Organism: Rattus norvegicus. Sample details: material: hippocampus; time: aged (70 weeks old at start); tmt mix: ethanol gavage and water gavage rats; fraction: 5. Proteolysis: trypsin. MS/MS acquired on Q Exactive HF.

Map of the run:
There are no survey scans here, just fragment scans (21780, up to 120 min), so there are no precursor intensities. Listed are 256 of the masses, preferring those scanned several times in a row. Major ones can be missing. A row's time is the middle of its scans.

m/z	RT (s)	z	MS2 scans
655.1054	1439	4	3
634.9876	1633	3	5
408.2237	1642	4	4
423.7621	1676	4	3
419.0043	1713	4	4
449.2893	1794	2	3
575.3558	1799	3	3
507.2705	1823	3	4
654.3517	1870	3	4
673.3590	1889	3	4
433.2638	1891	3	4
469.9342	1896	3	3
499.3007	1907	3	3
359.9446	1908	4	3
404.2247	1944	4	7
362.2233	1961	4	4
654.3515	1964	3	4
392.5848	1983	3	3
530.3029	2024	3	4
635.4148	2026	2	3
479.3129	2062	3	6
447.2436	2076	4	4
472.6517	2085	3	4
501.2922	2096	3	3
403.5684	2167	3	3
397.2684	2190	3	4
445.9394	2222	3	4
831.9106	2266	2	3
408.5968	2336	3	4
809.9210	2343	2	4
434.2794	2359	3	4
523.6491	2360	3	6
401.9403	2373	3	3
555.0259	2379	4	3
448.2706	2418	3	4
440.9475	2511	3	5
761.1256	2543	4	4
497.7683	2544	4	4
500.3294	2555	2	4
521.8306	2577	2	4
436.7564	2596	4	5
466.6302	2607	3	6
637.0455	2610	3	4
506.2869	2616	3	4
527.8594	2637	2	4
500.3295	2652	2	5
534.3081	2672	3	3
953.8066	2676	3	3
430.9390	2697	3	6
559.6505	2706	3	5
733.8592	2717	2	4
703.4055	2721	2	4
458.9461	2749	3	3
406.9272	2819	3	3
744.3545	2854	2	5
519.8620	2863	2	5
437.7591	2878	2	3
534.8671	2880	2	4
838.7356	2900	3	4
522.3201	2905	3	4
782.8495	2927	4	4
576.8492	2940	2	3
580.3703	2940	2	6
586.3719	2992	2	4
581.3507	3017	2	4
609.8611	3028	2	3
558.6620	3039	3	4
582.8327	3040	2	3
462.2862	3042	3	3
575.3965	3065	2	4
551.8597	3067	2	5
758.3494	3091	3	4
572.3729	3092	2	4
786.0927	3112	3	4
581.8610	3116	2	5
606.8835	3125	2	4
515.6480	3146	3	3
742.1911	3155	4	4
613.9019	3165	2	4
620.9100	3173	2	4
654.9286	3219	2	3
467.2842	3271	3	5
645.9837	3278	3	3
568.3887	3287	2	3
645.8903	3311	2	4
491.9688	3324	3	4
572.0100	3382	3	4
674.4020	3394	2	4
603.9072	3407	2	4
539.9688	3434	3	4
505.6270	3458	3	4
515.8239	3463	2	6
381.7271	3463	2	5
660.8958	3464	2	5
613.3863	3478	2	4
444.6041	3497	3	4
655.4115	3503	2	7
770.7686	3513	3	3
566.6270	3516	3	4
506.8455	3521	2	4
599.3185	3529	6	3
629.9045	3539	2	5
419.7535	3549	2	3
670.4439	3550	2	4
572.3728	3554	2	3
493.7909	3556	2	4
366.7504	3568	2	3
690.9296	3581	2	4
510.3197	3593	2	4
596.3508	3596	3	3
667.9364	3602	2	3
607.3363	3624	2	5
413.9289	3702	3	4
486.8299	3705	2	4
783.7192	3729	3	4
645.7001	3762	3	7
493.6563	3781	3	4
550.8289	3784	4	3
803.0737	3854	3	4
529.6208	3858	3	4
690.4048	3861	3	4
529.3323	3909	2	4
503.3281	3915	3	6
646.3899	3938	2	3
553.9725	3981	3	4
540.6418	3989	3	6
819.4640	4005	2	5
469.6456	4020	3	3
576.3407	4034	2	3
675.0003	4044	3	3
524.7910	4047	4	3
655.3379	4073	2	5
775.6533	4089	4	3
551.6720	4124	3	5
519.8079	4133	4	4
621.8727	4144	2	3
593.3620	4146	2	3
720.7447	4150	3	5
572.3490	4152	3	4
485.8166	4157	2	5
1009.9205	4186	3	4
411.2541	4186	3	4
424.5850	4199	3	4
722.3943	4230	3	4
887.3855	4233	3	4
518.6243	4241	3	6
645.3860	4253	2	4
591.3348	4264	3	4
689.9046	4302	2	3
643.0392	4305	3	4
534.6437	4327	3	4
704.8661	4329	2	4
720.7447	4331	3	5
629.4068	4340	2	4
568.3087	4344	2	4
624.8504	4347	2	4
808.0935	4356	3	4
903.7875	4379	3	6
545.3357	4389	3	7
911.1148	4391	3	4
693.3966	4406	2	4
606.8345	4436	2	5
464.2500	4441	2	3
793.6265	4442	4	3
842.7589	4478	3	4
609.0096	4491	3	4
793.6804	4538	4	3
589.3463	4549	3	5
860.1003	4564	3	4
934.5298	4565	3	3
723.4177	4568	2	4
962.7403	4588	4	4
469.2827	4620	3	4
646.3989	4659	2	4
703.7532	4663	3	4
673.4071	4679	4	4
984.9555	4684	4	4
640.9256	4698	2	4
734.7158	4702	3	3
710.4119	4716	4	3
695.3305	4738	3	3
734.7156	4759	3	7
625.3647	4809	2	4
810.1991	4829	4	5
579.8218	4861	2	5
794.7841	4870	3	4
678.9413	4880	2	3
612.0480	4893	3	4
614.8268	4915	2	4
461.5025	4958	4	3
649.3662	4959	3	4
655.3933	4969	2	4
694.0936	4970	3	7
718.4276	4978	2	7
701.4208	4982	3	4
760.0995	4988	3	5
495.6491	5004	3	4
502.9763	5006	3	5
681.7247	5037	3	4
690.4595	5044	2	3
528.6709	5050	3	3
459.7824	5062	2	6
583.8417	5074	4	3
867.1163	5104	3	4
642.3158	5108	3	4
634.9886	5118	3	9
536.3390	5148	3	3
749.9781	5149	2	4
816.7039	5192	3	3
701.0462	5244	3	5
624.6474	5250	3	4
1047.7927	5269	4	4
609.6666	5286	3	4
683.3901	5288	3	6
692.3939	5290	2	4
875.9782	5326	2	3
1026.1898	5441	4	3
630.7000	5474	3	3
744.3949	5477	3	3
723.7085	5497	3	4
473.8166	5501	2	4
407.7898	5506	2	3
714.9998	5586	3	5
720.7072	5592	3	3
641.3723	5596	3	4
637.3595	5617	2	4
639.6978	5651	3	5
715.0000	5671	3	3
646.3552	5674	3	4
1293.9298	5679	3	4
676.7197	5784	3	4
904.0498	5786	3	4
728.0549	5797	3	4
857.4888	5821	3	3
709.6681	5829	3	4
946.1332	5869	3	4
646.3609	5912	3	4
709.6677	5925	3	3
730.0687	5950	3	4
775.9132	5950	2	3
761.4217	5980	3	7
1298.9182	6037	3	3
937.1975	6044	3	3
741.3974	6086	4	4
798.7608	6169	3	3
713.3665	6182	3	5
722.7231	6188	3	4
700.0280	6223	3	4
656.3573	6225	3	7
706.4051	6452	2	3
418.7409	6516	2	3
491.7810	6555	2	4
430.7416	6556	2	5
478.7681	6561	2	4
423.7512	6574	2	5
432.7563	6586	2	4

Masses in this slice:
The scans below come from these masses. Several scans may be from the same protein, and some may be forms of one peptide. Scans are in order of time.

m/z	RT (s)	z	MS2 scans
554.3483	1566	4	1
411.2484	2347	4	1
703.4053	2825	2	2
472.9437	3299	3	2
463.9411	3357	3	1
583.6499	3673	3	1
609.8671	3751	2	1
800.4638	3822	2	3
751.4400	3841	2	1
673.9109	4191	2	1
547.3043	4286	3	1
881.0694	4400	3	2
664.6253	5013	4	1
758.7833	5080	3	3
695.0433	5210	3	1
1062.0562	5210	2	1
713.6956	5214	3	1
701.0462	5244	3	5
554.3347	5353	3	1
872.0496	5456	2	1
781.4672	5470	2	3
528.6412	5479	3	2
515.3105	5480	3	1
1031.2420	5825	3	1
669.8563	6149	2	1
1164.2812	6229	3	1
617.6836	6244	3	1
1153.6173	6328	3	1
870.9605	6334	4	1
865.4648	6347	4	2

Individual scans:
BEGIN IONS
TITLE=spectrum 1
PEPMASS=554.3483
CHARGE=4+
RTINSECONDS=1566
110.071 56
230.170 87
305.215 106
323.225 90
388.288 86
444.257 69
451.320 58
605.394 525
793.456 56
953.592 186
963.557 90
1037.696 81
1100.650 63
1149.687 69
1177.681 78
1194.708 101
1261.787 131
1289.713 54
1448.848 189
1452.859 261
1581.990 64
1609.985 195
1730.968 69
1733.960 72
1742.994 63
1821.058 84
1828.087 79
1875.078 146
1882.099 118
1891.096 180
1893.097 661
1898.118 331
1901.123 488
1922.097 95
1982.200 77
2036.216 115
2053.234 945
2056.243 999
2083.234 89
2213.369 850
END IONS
Assignments:
y3 605.394
b6 1609.985
b3 953.592
y6 1261.787
intact tag 305.215
y4 1037.696
b5 1177.681
a5 1149.687
a6 1581.990
y1 451.320
imm H 110.071
Ranked matches: {"(tmtpro)-K(tmtpro)TDSHK(tmtpro)PGK(tmtpro)": 0.99}
From: Histone H2A (H2ac21, A6K356)

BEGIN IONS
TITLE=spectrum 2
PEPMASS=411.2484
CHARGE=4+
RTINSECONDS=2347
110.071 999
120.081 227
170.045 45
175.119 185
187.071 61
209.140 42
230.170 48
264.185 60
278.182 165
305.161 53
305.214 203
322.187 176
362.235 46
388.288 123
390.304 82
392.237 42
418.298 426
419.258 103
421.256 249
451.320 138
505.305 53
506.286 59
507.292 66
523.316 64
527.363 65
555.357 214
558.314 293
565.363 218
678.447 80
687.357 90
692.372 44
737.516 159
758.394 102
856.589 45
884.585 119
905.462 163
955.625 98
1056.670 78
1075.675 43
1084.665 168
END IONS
Assignments:
imm H 110.071
y4 558.314
y3 421.256
imm F 120.081
intact tag 305.214
y1 175.119
y2 322.187
b4 1084.665
y7 905.462
b1 737.516
b2 884.585
y6 758.394
b3 955.625
y5 687.357
a4 1056.670
y2-NH3 305.161
a2 856.589
Ranked matches: {"(tmtpro)-K(tmtpro)FAEHVFR": 0.99}
From: Neuron-specific calcium-binding protein hippocalcin (Hpca, P84076) (or a close relative)

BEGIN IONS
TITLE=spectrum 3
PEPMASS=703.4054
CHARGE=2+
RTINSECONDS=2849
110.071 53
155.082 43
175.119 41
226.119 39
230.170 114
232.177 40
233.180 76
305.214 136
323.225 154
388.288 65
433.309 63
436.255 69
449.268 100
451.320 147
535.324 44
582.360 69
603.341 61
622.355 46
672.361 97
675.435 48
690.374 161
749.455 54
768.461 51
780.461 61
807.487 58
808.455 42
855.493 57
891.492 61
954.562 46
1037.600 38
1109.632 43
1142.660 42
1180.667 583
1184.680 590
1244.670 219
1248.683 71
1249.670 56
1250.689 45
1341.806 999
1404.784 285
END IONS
Assignments:
y1 451.320
intact tag 305.214
y2 582.360
y1-H2O 433.309
b6-CH4SO 891.492
y5 855.493
y4 768.461
y6 954.562
Ranked matches: {"(tmtpro)-M(ox)VSSVMK(tmtpro)": 0.70, "(tmtpro)-MVSSVM(ox)K(tmtpro)": 0.15}
From: Neuron-specific calcium-binding protein hippocalcin (Hpca, P84076) (or a close relative)

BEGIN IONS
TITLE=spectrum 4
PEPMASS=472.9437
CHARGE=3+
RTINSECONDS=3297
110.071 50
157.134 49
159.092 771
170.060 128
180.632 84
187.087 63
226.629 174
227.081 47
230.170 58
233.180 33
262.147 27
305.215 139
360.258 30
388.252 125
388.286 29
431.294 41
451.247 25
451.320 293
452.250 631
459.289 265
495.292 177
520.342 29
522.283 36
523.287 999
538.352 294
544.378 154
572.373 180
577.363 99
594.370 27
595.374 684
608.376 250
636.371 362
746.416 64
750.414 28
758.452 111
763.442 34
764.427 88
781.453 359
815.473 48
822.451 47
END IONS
Assignments:
b2 523.287
imm W 159.092
y3 595.374
b1 452.250
b3 636.371
y4 781.453
y2 538.352
y1 451.320
b2-CH4SO 459.289
a3 608.376
b3-CH4SO 572.373
a2 495.292
intact tag 305.215
b4-CH4SO 758.452
y3-H2O 577.363
y4-NH3 764.427
b5-CH4SO 815.473
b4 822.451
y4-H2O 763.442
y2-H2O 520.342
Ranked matches: {"(tmtpro)-M(ox)AIWGSK(tmtpro)": 0.99}
From: Glutathione S-transferase Mu 7 (Gstm7, P08009)

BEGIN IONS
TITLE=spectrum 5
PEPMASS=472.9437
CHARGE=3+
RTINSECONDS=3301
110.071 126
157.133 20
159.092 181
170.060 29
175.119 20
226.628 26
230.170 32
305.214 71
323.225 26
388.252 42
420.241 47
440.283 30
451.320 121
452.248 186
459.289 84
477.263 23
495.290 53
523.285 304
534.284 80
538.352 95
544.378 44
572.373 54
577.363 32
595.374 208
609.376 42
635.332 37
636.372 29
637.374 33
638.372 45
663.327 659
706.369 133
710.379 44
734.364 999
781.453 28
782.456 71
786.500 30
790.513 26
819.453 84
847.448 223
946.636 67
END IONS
The same precursor as scan 4 and at about the same time. Recurring here: that scan's b1, b2, b3, y1, y2, y3 and y4.
Assignments:
b2 523.285
y3 595.374
b1 452.248
imm W 159.092
y1 451.320
y2 538.352
b2-CH4SO 459.289
intact tag 305.214
b3-CH4SO 572.373
a2 495.290
y3-H2O 577.363
b3 636.372
y4 781.453
Ranked matches: {"(tmtpro)-M(ox)AIWGSK(tmtpro)": 0.99}
From: Glutathione S-transferase Mu 7 (Gstm7, P08009)

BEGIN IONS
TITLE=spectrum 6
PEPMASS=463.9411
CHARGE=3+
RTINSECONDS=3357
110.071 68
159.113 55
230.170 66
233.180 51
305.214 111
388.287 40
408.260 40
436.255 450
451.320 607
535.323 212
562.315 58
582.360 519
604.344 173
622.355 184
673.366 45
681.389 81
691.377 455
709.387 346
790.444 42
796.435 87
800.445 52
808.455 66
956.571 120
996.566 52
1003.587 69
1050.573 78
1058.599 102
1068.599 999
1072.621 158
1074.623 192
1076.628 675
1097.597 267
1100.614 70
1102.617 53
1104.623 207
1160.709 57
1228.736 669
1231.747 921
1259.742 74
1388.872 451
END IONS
Assignments:
y1 451.320
y2 582.360
b4-H2O 691.377
b1 436.255
b4 709.387
b2 535.323
b3 622.355
b3-H2O 604.344
intact tag 305.214
a4 681.389
b5 808.455
b5-H2O 790.444
a1 408.260
Ranked matches: {"(tmtpro)-MVSSVMK(tmtpro)": 0.99}
From: Neuron-specific calcium-binding protein hippocalcin (Hpca, P84076) (or a close relative)

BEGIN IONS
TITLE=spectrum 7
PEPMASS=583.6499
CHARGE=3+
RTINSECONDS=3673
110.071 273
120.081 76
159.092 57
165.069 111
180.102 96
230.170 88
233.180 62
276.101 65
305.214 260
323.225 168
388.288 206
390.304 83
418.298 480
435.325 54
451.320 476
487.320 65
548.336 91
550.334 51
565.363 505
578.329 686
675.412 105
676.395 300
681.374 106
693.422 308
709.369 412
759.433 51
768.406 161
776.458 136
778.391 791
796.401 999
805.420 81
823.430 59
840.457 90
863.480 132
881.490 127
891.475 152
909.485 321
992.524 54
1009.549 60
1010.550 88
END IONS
Assignments:
b4 796.401
b4-H2O 778.391
b2 578.329
y2 565.363
b1 418.298
y1 451.320
b3 709.369
b5 909.485
y3 693.422
y3-NH3 676.395
intact tag 305.214
a4 768.406
b5-H2O 891.475
y4-CH4SO 776.458
a5 881.490
a3 681.374
y3-H2O 675.412
y2-NH3 548.336
y4 840.457
a1 390.304
internal-M(ox)Q 276.101
y4-NH3 823.430
b6-CH4SO 992.524
a2 550.334
Ranked matches: {"(tmtpro)-LC(cam)MSLM(ox)QNK(tmtpro)": 0.99}
From: 26S proteasome non-ATPase regulatory subunit 1 (Psmd1, O88761)

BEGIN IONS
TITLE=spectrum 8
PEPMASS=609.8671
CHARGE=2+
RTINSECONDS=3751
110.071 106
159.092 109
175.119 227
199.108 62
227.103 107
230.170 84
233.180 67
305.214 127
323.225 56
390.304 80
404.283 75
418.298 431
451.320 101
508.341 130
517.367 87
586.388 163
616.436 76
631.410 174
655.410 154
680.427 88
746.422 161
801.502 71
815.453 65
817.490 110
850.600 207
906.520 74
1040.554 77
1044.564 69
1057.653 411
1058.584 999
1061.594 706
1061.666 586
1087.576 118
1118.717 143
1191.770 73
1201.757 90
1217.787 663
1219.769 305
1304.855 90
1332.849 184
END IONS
Assignments:
y1 175.119
b3 631.410
intact tag 305.214
b4 817.490
imm W 159.092
b2 517.367
b1 404.283
y6 815.453
Ranked matches: {"(tmtpro)-VINWVQR": 0.90}
From: Influenza virus NS1A binding protein (Predicted), isoform CRA_b (Ivns1abp, A6ICS0)

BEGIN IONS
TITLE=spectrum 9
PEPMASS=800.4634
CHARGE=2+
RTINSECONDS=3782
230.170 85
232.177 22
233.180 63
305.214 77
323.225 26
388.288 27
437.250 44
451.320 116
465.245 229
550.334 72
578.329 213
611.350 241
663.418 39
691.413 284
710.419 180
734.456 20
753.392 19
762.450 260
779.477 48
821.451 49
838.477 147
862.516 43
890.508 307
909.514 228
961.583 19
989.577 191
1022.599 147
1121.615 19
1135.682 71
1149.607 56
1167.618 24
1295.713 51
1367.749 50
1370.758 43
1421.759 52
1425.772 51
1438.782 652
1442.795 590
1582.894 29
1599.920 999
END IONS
Assignments:
precursor 1599.920
b5 890.508
b3 691.413
b4 762.450
y2 611.350
b1 465.245
y5 909.514
b2 578.329
b6 989.577
y3 710.419
y6 1022.599
y4 838.477
y1 451.320
intact tag 305.214
a2 550.334
y7 1135.682
b7 1149.607
y4-NH3 821.451
a1 437.250
a5 862.516
a3 663.418
a4 734.456
a6 961.583
a7 1121.615
Ranked matches: {"(tmtpro)-C(cam)ILAQVC(cam)K(tmtpro)": 0.99}
From: F-box/LRR-repeat protein 16 (Fbxl16, Q5MJ12)

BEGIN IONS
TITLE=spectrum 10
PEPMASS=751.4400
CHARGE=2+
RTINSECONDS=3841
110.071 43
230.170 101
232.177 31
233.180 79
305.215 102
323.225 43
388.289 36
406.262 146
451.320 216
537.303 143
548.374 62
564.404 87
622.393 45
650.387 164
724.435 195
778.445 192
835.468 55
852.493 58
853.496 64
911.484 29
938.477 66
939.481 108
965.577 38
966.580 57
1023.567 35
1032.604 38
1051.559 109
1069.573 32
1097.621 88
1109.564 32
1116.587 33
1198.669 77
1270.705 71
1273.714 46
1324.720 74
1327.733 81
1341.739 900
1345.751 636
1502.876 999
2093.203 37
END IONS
Assignments:
y1 451.320
y3 724.435
b4 778.445
b3 650.387
b1 406.262
b2 537.303
b6 1051.559
intact tag 305.215
y2 564.404
b5 938.477
y4 852.493
y4-NH3 835.468
a3 622.393
y5 965.577
a6 1023.567
Ranked matches: {"(tmtpro)-TMLQC(cam)LK(tmtpro)": 0.99}
From: Golgi apparatus protein 1 (Glg1, Q62638)

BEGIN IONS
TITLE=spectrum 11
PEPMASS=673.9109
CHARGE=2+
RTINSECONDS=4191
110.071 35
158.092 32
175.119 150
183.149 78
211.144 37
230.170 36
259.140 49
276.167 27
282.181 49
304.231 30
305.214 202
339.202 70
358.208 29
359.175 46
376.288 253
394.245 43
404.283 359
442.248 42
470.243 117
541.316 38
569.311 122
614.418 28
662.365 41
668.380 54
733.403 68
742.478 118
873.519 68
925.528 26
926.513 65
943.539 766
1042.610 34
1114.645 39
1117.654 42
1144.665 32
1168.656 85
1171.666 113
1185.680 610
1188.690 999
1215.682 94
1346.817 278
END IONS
Assignments:
y9 943.539
b1 404.283
precursor 1346.817
a1 376.288
intact tag 305.214
y1 175.119
internal-PIAGMV 569.311
b5 742.478
internal-PIAGM 470.243
internal-PIAG 339.202
b6 873.519
y7 733.403
y9-NH3 926.513
y2-NH3 259.140
internal-PIA 282.181
internal-AGMV 359.175
y6 662.365
y1-NH3 158.092
y3-NH3 358.208
b3 614.418
y2 276.167
y9-H2O 925.528
Ranked matches: {"(tmtpro)-VPIAGMVVTR": 0.99}
From: Rho guanine nucleotide exchange factor 6 (Arhgef6, Q5XXR3)

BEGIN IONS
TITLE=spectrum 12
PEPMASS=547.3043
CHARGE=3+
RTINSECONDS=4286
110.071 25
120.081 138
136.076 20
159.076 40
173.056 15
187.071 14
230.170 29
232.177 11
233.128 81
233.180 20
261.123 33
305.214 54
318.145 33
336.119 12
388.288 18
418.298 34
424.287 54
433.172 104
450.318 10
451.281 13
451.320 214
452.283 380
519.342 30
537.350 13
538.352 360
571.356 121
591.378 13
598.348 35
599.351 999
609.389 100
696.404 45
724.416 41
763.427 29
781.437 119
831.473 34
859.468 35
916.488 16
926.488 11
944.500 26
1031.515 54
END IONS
Assignments:
b2 599.351
b1 452.283
y2 538.352
y1 451.320
imm F 120.081
a2 571.356
y5 781.437
internal-PYGD 433.172
y3 609.389
internal-PY-CO 233.128
intact tag 305.214
a1 424.287
b6 1031.515
b3 696.404
y4 724.416
internal-AS 159.076
b4 859.468
a4 831.473
internal-PYG 318.145
internal-PY 261.123
y5-H2O 763.427
y6 944.500
imm Y 136.076
b5 916.488
internal-GD 173.056
internal-DA 187.071
y3-H2O 591.378
internal-YGD 336.119
y6-H2O 926.488
Ranked matches: {"(tmtpro)-FFPYGDASK(tmtpro)": 0.99}
From: Neuron-specific calcium-binding protein hippocalcin (Hpca, P84076) (or a close relative)

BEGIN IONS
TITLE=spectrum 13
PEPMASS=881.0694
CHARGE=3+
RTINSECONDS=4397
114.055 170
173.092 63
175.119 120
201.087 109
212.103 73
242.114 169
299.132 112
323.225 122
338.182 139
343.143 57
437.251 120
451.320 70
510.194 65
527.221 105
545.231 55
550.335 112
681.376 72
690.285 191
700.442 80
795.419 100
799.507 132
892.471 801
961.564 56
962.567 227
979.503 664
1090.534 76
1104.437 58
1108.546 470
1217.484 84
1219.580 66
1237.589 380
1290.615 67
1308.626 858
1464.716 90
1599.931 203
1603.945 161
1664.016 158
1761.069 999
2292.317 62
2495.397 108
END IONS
Assignments:
y11 1308.626
y7 892.471
y8 979.503
y9 1108.546
y10 1237.589
b6 690.285
b1 114.055
b2 242.114
y2 338.182
y3 437.251
y1 175.119
y4 550.335
b3 299.132
internal-AE 201.087
b5 527.221
y6 795.419
y13 1464.716
b12-NH3 1217.484
y9-H2O 1090.534
internal-PN 212.103
y5 681.376
y11-H2O 1290.615
y10-H2O 1219.580
b5-NH3 510.194
internal-AE-CO 173.092
internal-PNM 343.143
Ranked matches: {"(ac)-AQGNNYGQTSNGVAEESPNMLVYR": 0.99}
From: Regulator of G-protein signaling 7 (Rgs7, P49803)

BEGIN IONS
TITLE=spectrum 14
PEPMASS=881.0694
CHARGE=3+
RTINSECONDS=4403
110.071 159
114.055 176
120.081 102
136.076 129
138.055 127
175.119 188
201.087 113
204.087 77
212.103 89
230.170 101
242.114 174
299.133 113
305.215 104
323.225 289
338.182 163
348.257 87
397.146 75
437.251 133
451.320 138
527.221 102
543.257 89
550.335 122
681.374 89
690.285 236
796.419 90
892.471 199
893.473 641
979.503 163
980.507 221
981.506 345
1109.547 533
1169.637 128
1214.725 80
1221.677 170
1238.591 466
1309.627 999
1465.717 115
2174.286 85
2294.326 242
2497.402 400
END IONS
Same precursor as scan 13 and at about the same time. Recurring here: that scan's b6, y1, y2, y3, y4, y5, y7 and y8.
Assignments:
b6 690.285
y7 892.471
y1 175.119
b1 114.055
b2 242.114
y2 338.182
y8 979.503
y3 437.251
imm Y 136.076
y4 550.335
b3 299.133
b5 527.221
y5 681.374
Ranked matches: {"(ac)-AQGNNYGQTSNGVAEESPNMLVYR": 0.99}
From: Regulator of G-protein signaling 7 (Rgs7, P49803)

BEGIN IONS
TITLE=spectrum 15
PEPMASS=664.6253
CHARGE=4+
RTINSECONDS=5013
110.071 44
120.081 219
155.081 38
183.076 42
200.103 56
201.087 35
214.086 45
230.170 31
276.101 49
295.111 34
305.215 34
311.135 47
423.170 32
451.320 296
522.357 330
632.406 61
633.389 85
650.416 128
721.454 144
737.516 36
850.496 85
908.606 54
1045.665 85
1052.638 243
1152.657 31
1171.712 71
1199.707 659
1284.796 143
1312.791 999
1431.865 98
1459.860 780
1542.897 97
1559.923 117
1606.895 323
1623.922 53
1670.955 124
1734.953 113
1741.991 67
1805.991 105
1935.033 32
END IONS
Assignments:
b5 1312.791
b6 1459.860
b4 1199.707
y2 522.357
b7 1606.895
y1 451.320
b3 1052.638
imm F 120.081
y4 721.454
a5 1284.796
y3 650.416
b8-CH4SO 1670.955
b8 1734.953
b9 1805.991
a6 1431.865
b7-CH4SO 1542.897
y3-NH3 633.389
y5 850.496
a4 1171.712
b9-CH4SO 1741.991
y3-H2O 632.406
internal-QA 200.103
internal-M(ox)Q 276.101
internal-AE-H2O 183.076
b1 737.516
internal-AE 201.087
internal-FM(ox) 295.111
intact tag 305.215
internal-FM(ox)Q 423.170
b10 1935.033
Ranked matches: {"(tmtpro)-K(tmtpro)WEFIFM(ox)QAEAQAK(tmtpro)": 0.99}
From: Regulator of G-protein signaling 7 (Rgs7, P49803)

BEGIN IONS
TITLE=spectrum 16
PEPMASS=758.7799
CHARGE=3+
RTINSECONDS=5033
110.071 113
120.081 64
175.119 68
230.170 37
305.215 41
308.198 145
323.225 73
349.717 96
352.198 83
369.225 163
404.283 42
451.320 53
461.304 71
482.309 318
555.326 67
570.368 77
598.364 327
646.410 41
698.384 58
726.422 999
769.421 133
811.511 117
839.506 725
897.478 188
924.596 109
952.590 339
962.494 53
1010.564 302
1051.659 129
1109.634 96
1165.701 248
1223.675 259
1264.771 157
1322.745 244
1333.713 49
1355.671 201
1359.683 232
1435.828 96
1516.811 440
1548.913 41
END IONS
Assignments:
b4 726.422
b5 839.506
b6 952.590
b3 598.364
y4 482.309
y9 1010.564
y11 1223.675
b8 1165.701
y12 1322.745
y8 897.478
y3 369.225
b9 1264.771
internal-LPP 308.198
y7 769.421
b7 1051.659
a5 811.511
imm H 110.071
a6 924.596
y10 1109.634
y13 1435.828
y3-NH3 352.198
a3 570.368
b2 461.304
y1 175.119
y6 698.384
b1 404.283
intact tag 305.215
y14 1548.913
Ranked matches: {"(tmtpro)-VGHQLIVNVLQATDLPPR": 0.99}
From: Regulating synaptic membrane exocytosis protein 1 (Rims1, Q9JIR4)

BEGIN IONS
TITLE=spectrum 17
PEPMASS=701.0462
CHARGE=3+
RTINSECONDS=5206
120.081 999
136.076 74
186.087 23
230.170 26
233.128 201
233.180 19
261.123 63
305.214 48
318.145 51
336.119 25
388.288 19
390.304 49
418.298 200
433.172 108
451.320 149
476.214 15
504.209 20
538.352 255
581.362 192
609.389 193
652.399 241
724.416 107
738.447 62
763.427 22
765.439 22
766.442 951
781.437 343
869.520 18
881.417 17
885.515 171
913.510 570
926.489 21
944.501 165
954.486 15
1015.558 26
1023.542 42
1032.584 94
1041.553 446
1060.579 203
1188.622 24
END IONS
Relative to scan 12, the neutral mass is about 461.23 Da heavier. Recurring here: scan 12's y1, y2, y3, y4, y5 and y6. Moved by the same mass: scan 12's b1 to 913.510 (b5 here), b2 to 1060.579 (b6 here).
Assignments:
imm F 120.081
b4 766.442
b5 913.510
y7 1041.553
y5 781.437
y2 538.352
b3 652.399
b6 1060.579
internal-PY-CO 233.128
b1 418.298
y3 609.389
b2 581.362
a5 885.515
y6 944.501
y1 451.320
internal-PYGD 433.172
y4 724.416
a6 1032.584
imm Y 136.076
internal-PY 261.123
a4 738.447
internal-PYG 318.145
a1 390.304
intact tag 305.214
y7-H2O 1023.542
internal-YGD 336.119
y8 1188.622
internal-AN 186.087
y5-H2O 763.427
y6-H2O 926.489
internal-PYGDA 504.209
Ranked matches: {"(tmtpro)-IYANFFPYGDASK(tmtpro)": 0.99}
From: Neuron-specific calcium-binding protein hippocalcin (Hpca, P84076) (or a close relative)

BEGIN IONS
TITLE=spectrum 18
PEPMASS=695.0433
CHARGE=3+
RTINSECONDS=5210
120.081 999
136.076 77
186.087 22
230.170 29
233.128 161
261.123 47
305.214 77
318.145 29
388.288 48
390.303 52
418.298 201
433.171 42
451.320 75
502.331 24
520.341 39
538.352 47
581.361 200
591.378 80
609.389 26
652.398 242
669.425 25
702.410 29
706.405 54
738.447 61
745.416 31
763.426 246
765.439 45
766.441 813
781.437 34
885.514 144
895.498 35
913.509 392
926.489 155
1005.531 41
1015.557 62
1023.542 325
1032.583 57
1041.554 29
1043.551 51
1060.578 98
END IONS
Assignments: -
Ranked matches: unknown

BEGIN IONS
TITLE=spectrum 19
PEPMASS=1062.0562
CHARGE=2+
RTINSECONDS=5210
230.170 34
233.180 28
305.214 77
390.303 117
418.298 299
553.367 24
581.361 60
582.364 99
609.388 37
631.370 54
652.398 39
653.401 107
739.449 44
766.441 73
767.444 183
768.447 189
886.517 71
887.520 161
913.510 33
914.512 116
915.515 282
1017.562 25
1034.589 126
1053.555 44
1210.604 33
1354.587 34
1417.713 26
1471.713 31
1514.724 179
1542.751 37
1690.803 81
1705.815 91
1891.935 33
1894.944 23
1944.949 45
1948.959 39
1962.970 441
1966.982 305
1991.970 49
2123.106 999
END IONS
Relative to scan 17, the neutral mass is about 21.98 Da heavier. The peaks in common include that scan's b1, b2, b3, b4, b5 and y3. Moved by the same mass: scan 17's y8 to 1210.604.
Assignments:
precursor 2123.106
b1 418.298
b10 1514.724
a1 390.303
y12 1705.815
intact tag 305.214
b4 766.441
b2 581.361
b3 652.398
y3 609.388
y11 1542.751
b5 913.510
y8 1210.604
y10 1471.713
a2 553.367
Ranked matches: {"(tmtpro)-IYANFFPYGDASK(tmtpro) and a sodium ion in place of a proton (+21.982 Da), position not fixed by the fragments": 0.90}
From: Neuron-specific calcium-binding protein hippocalcin (Hpca, P84076) (or a close relative)

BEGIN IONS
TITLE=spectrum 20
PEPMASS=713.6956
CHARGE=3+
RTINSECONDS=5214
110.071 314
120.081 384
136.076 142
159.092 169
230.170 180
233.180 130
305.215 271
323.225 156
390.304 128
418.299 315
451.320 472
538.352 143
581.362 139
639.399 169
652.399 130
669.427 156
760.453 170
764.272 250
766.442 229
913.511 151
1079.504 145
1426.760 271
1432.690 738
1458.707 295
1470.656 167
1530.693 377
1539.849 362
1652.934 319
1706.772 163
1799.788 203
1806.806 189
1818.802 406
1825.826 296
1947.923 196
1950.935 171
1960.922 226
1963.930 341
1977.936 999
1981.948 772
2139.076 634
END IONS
Against scan 17, this peptide measures about 37.95 Da heavier. Shared peaks include that scan's b1, b2, b3, b4, b5, y1 and y2. Shifted by that mass: that scan's y7 to 1079.504.
Assignments:
precursor 2139.076
y1 451.320
imm F 120.081
b10 1530.693
b1 418.299
intact tag 305.215
b4 766.442
y10-NH3 1470.656
b5 913.511
y7 1079.504
y2 538.352
imm Y 136.076
b2 581.362
b3 652.399
a1 390.304
Ranked matches: {"(tmtpro)-IYANFFPYGDASK(tmtpro) and a calcium ion in place of two protons (+37.947 Da), position not fixed by the fragments": 0.90}
From: Neuron-specific calcium-binding protein hippocalcin (Hpca, P84076) (or a close relative)

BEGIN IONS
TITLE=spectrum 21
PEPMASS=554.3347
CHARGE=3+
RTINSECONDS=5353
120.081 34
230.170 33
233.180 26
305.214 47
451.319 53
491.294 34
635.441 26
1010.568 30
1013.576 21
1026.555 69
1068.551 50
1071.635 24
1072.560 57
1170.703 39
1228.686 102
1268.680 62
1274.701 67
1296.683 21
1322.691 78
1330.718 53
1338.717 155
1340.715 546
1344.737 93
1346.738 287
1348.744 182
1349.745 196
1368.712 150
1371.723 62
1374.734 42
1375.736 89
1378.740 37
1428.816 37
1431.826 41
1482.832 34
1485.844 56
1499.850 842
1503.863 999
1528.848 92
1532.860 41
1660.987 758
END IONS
Assignments:
precursor 1660.987
b6 1026.555
y1 451.319
intact tag 305.214
y8 1170.703
b1 491.294
y3 635.441
y7 1071.635
Ranked matches: {"(tmtpro)-WVTALELAK(tmtpro) and a sodium ion in place of a proton (+21.982 Da), position not fixed by the fragments": 0.40, "something else": 0.60}
From: Oxysterol-binding protein (Osbp, D4A9D8), if the peptide is right

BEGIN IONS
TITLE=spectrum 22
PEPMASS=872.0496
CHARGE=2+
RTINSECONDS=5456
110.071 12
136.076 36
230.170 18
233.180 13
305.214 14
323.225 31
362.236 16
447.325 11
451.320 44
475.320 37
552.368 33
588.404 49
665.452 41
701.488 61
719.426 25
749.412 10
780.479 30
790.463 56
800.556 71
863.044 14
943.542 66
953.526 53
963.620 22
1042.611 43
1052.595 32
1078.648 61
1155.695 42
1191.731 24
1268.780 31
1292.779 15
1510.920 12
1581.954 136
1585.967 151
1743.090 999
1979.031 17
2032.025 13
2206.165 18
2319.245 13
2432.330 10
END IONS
Assignments:
precursor 1743.090
b5 800.556
y5 943.542
b4 701.488
b7 1078.648
b3 588.404
y1 451.320
y6 1042.611
y7 1155.695
y3 665.452
b2 475.320
imm Y 136.076
y2 552.368
y8 1268.780
y4 780.479
b8 1191.731
b6 963.620
b1 362.236
b9 1292.779
precursor-H2O^2 863.044
intact tag 305.214
a2 447.325
Ranked matches: {"(tmtpro)-GIILVYDITK(tmtpro)": 0.99}
From: Ras-related protein Rab-12 (Rab12, P35284)

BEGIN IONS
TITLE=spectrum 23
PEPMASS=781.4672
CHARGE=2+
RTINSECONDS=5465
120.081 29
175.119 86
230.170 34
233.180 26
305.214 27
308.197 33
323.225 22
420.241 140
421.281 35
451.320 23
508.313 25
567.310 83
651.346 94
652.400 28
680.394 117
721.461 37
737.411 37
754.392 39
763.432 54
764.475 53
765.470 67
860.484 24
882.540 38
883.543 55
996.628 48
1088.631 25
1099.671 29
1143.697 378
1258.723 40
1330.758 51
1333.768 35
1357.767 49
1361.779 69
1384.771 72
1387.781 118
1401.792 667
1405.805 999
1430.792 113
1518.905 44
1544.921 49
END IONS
Assignments:
b1 420.241
b3 680.394
y1 175.119
b2 567.310
b4-H2O 763.432
y8 882.540
imm F 120.081
a3 652.400
intact tag 305.214
b7 1088.631
b5-H2O 860.484
Ranked matches: {"(tmtpro)-DFLTPPLLSVR": 0.99}
From: AP-2 complex subunit alpha (Ap2a1, D3ZUY8)

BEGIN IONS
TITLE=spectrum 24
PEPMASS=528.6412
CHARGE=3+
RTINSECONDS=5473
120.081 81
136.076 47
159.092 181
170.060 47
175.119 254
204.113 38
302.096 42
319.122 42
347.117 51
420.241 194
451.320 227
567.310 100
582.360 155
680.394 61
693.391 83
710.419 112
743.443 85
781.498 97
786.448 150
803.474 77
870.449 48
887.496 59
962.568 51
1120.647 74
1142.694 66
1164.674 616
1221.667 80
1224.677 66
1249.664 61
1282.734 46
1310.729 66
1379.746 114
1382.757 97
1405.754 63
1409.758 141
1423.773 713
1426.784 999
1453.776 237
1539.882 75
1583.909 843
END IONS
Assignments: -
Ranked matches: unidentified

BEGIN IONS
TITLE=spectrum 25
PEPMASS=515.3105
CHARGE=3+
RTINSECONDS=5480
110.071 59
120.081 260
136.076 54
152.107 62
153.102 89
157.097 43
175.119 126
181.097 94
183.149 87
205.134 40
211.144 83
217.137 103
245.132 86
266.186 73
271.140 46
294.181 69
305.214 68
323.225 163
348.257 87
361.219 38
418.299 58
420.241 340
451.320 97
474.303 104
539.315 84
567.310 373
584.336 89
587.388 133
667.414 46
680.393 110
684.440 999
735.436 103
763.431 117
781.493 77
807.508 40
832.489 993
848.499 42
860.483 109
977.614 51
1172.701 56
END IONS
Compared with scan 23, this peptide measures about 18.01 Da lighter. The peaks in common include scan 23's b1, b2, b3 and y1.
Assignments:
y6 684.440
a5 832.489
b2 567.310
b1 420.241
imm F 120.081
y5 587.388
y1 175.119
b4 763.431
b3 680.393
b5 860.483
y4 474.303
a4 735.436
internal-T(-h2o)P 181.097
internal-T(-h2o)P-CO 153.102
internal-PL-CO 183.149
a2 539.315
internal-PL 211.144
y7 781.493
internal-LT(-h2o)P 294.181
intact tag 305.214
y9 977.614
y6-NH3 667.414
y3 361.219
Ranked matches: {"(tmtpro)-DFLT(-h2o)PPLLSVR": 0.90}
From: AP-2 complex subunit alpha (Ap2a1, D3ZUY8)

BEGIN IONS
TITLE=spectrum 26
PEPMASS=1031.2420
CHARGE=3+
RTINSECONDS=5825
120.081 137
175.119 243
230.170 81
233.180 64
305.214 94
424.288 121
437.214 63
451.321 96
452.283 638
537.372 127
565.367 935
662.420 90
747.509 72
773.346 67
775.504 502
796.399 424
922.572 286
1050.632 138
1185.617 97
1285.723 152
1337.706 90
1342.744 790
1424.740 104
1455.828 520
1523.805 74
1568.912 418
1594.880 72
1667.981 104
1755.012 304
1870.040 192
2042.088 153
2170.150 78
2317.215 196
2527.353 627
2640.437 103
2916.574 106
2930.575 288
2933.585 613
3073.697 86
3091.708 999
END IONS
Assignments:
precursor 3091.708
b2 565.367
y9 1342.744
b1 452.283
y20 2527.353
y10 1455.828
b4 775.504
y6 796.399
y11 1568.912
y13 1755.012
b5 922.572
y1 175.119
y18 2317.215
y14 1870.040
y16 2042.088
y8 1285.723
b6 1050.632
imm F 120.081
a2 537.372
a1 424.288
b10 1424.740
y12 1667.981
y21 2640.437
intact tag 305.214
b3 662.420
b9 1337.706
y17 2170.150
b11 1523.805
a4 747.509
y3 437.214
Ranked matches: {"(tmtpro)-FIPIFQGDDSVIIGGK(tmtpro)PYVFDR": 0.99}
From: Kinesin heavy chain isoform 5A (Kif5a, Q6QLM7)

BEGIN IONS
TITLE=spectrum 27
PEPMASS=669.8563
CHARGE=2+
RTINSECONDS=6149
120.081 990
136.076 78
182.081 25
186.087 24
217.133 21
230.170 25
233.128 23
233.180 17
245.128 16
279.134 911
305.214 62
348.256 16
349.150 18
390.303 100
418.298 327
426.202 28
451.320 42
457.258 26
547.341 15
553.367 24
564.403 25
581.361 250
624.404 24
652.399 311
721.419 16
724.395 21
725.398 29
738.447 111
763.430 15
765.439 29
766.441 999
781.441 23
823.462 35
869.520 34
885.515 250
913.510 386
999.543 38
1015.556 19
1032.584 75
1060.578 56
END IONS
Compared with scan 17, the neutral mass is about 762.42 Da lighter. Recurring here: scan 17's b1, b2, b3, b4, b5 and b6. Shifted by that mass: scan 17's y6 to 182.081 (y1 here), y7 to 279.134 (y2 here), y8 to 426.202 (y3 here).
Assignments:
b4 766.441
imm F 120.081
y2 279.134
b5 913.510
b1 418.298
b3 652.399
b2 581.361
a5 885.515
a4 738.447
a1 390.303
imm Y 136.076
a6 1032.584
intact tag 305.214
b6 1060.578
y3 426.202
y1 182.081
internal-AN 186.087
a3 624.404
a2 553.367
internal-FP-CO 217.133
internal-YAN 349.150
internal-FP 245.128
Ranked matches: {"(tmtpro)-IYANFFPY": 0.99}
From: Neuron-specific calcium-binding protein hippocalcin (Hpca, P84076) (or a close relative)

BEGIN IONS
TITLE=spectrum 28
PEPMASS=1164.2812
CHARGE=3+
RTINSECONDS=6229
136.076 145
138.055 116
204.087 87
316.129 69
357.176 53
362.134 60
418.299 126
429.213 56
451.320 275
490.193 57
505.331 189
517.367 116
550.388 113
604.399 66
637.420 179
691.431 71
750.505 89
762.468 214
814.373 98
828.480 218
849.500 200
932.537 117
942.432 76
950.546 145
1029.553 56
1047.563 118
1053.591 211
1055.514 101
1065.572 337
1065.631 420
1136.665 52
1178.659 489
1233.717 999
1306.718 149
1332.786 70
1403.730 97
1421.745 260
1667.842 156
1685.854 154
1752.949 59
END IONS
Assignments:
y8 1233.717
b9 1178.659
y6 1065.631
b8 1065.572
y1 451.320
b11 1421.745
b5 762.468
b6 849.500
y3 637.420
b13-H2O 1667.842
b13 1685.854
b10 1306.718
imm Y 136.076
b7 950.546
b1 418.299
b8-H2O 1047.563
b7-H2O 932.537
b2 517.367
y2 550.388
b11-H2O 1403.730
y4 750.505
b4 691.431
y9 1332.786
internal-PW(diox) 316.129
b3 604.399
internal-PW(diox)L 429.213
internal-DLQ 357.176
y7 1136.665
Ranked matches: {"(tmtpro)-IVSSASTDLQDYTYYFVPAPW(diox)LSVK(tmtpro)": 0.90}
From: AP-2 complex subunit alpha (Ap2a1, D3ZUY8)

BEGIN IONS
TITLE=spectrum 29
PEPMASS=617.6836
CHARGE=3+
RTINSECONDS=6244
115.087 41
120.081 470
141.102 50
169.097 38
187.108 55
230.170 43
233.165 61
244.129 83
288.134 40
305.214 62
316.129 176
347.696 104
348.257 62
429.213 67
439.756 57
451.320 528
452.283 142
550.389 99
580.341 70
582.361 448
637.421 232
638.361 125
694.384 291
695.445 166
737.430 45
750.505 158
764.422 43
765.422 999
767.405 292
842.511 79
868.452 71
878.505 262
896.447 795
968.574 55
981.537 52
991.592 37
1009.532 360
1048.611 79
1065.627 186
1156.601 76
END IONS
Assignments:
b4 896.447
y1 451.320
imm F 120.081
y2 582.361
b5 1009.532
b3 767.405
internal-WE 316.129
y3 695.445
b1 452.283
b2 638.361
y4 842.511
b6 1156.601
a4 868.452
intact tag 305.214
a5 981.537
internal-WE-CO 288.134
Ranked matches: {"(tmtpro)-FWEELFLMK(tmtpro)": 0.99}
From: RCG57700, isoform CRA_a (Armh3, A6JHK3)

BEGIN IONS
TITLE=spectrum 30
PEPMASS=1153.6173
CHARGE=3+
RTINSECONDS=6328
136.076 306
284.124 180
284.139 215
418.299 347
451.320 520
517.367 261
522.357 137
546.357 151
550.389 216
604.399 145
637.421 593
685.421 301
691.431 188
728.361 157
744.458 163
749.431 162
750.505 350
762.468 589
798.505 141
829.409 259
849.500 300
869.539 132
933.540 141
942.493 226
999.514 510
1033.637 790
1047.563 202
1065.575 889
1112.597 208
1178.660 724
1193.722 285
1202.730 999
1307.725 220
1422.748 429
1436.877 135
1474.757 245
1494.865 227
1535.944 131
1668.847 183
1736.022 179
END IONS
Relative to scan 28, this peptide measures about 31.99 Da lighter. The peaks in common include that scan's b5, b6, b8, b9, y1, y2, y3 and y4. Moved by the same mass: scan 28's y6 to 1033.637.
Assignments:
b8 1065.575
y6 1033.637
b9 1178.660
y3 637.421
b5 762.468
y1 451.320
y4 750.505
b1 418.299
imm Y 136.076
b6 849.500
b2 517.367
y2 550.389
internal-PW 284.139
b8-H2O 1047.563
b4 691.431
b5-H2O 744.458
b3 604.399
Ranked matches: {"(tmtpro)-IVSSASTDLQDYTYYFVPAPWLSVK(tmtpro)": 0.99}
From: AP-2 complex subunit alpha (Ap2a1, D3ZUY8)

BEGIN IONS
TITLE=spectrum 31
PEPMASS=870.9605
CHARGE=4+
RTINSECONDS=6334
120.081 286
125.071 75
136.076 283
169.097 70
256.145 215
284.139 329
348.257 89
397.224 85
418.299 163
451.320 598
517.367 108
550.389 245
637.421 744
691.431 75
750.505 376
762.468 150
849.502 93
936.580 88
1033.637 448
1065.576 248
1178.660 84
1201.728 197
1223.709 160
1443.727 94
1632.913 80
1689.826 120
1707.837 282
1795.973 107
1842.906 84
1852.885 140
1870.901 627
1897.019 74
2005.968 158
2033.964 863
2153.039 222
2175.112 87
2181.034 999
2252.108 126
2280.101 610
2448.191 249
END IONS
Compared with scan 30, the neutral mass is about 21.98 Da heavier. Recurring here: scan 30's b6, b8, b9, y1, y2, y3, y4 and y6.
Assignments:
b16 2181.034
b15 2033.964
y3 637.421
b14 1870.901
b17 2280.101
y1 451.320
y6 1033.637
y4 750.505
internal-PW 284.139
imm F 120.081
imm Y 136.076
b13 1707.837
b19 2448.191
b8 1065.576
y2 550.389
a16 2153.039
internal-PW-CO 256.145
y8 1201.728
b1 418.299
a15 2005.968
b5 762.468
b14-H2O 1852.885
a17 2252.108
b13-H2O 1689.826
b2 517.367
b11 1443.727
b6 849.502
y5 936.580
y15 2175.112
internal-PWL 397.224
a14 1842.906
b9 1178.660
b4 691.431
internal-PA 169.097
Ranked matches: {"(tmtpro)-IVSSASTDLQDYTYYFVPAPWLSVK(tmtpro), carrying a sodium ion in place of a proton (+21.982 Da) at an undetermined site": 0.90}
From: AP-2 complex subunit alpha (Ap2a1, D3ZUY8)

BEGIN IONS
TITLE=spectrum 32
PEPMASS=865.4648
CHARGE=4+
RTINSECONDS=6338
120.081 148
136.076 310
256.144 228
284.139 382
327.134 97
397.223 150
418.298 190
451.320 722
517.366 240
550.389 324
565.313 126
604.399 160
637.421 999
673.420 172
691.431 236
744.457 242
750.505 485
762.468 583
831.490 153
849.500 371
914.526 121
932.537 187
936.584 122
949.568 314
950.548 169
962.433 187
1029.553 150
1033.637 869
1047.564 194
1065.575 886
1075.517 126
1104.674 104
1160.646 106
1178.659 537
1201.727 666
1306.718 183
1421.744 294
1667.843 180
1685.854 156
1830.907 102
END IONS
The same neutral mass as scan 30, in a different charge state and at about the same time. The peaks in common include that scan's b6, b8, b9, y1, y2, y3, y4 and y6.
Assignments:
y3 637.421
b8 1065.575
y6 1033.637
y1 451.320
y8 1201.727
b5 762.468
b9 1178.659
y4 750.505
internal-PW 284.139
b6 849.500
y2 550.389
imm Y 136.076
b11 1421.744
b5-H2O 744.457
b2 517.366
b4 691.431
internal-PW-CO 256.144
b8-H2O 1047.564
b1 418.298
b7-H2O 932.537
b10 1306.718
b13-H2O 1667.843
b4-H2O 673.420
b7 950.548
b3 604.399
b13 1685.854
b6-H2O 831.490
internal-PWL 397.223
imm F 120.081
internal-PAPWL 565.313
y5 936.584
b9-H2O 1160.646
y7 1104.674
b14-H2O 1830.907
internal-YY 327.134
Ranked matches: {"(tmtpro)-IVSSASTDLQDYTYYFVPAPWLSVK(tmtpro)": 0.99}
From: AP-2 complex subunit alpha (Ap2a1, D3ZUY8)

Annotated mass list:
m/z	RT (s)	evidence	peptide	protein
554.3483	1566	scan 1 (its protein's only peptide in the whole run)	(tmtpro)-K(tmtpro)TDSHK(tmtpro)PGK(tmtpro)	H2ac21 (rests on one peptide)
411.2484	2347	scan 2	(tmtpro)-K(tmtpro)FAEHVFR	Hpca (or a close relative)
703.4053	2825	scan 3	(tmtpro)-M(ox)VSSVMK(tmtpro) (site uncertain)	Hpca (or a close relative)
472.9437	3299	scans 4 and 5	(tmtpro)-M(ox)AIWGSK(tmtpro)	Gstm7
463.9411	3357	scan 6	(tmtpro)-MVSSVMK(tmtpro)	Hpca (or a close relative)
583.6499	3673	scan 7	(tmtpro)-LC(cam)MSLM(ox)QNK(tmtpro)	Psmd1
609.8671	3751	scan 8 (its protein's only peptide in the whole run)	(tmtpro)-VINWVQR	Ivns1abp (rests on one peptide)
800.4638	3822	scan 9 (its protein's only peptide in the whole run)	(tmtpro)-C(cam)ILAQVC(cam)K(tmtpro)	Fbxl16 (rests on one peptide)
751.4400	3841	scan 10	(tmtpro)-TMLQC(cam)LK(tmtpro)	Glg1
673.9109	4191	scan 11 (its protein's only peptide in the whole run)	(tmtpro)-VPIAGMVVTR	Arhgef6 (rests on one peptide)
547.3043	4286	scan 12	(tmtpro)-FFPYGDASK(tmtpro)	Hpca (or a close relative)
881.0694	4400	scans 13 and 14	(ac)-AQGNNYGQTSNGVAEESPNMLVYR	Rgs7
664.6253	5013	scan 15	(tmtpro)-K(tmtpro)WEFIFM(ox)QAEAQAK(tmtpro)	Rgs7
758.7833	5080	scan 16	(tmtpro)-VGHQLIVNVLQATDLPPR	Rims1
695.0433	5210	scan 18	not assigned	-
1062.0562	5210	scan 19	(tmtpro)-IYANFFPYGDASK(tmtpro) with a sodium ion in place of a proton (+21.982 Da) (unlocalised)	Hpca (or a close relative)
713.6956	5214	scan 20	(tmtpro)-IYANFFPYGDASK(tmtpro) + a calcium ion in place of two protons (+37.947 Da) (site open)	Hpca (or a close relative)
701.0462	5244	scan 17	(tmtpro)-IYANFFPYGDASK(tmtpro)	Hpca (or a close relative)
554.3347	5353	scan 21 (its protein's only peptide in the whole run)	(tmtpro)-WVTALELAK(tmtpro) with a sodium ion in place of a proton (+21.982 Da) (unlocalised) (only a guess)	Osbp, if the peptide is right (rests on one peptide)
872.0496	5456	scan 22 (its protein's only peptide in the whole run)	(tmtpro)-GIILVYDITK(tmtpro)	Rab12 (rests on one peptide)
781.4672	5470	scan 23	(tmtpro)-DFLTPPLLSVR	Ap2a1
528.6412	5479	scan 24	not assigned	-
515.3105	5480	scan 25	(tmtpro)-DFLT(-h2o)PPLLSVR	Ap2a1
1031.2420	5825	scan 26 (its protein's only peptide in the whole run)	(tmtpro)-FIPIFQGDDSVIIGGK(tmtpro)PYVFDR	Kif5a (rests on one peptide)
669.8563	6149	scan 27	(tmtpro)-IYANFFPY	Hpca (or a close relative)
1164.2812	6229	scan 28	(tmtpro)-IVSSASTDLQDYTYYFVPAPW(diox)LSVK(tmtpro)	Ap2a1
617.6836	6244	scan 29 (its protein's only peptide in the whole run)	(tmtpro)-FWEELFLMK(tmtpro)	Armh3 (rests on one peptide)
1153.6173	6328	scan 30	(tmtpro)-IVSSASTDLQDYTYYFVPAPWLSVK(tmtpro)	Ap2a1
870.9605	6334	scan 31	(tmtpro)-IVSSASTDLQDYTYYFVPAPWLSVK(tmtpro) plus a sodium ion in place of a proton (+21.982 Da), site not determined	Ap2a1
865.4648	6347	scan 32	(tmtpro)-IVSSASTDLQDYTYYFVPAPWLSVK(tmtpro)	Ap2a1

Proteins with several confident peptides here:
- Scans 2, 3, 6, 12, 17, 19, 20 and 27: 5 peptides of Neuron-specific calcium-binding protein hippocalcin (Hpca, P84076). These scans cover residues 51-70 and 131-137 of its 193 residues. Each could also come from a close relative.
- Scans 13, 14 and 15: 2 peptides of Regulator of G-protein signaling 7 (Rgs7, P49803). These scans cover residues 2-25 and 163-176 of its 477 residues.
- Scans 23, 25, 28, 30, 31 and 32: 2 peptides of AP-2 complex subunit alpha (Ap2a1, D3ZUY8). These scans cover residues 236-260 and 833-843 of its 977 residues.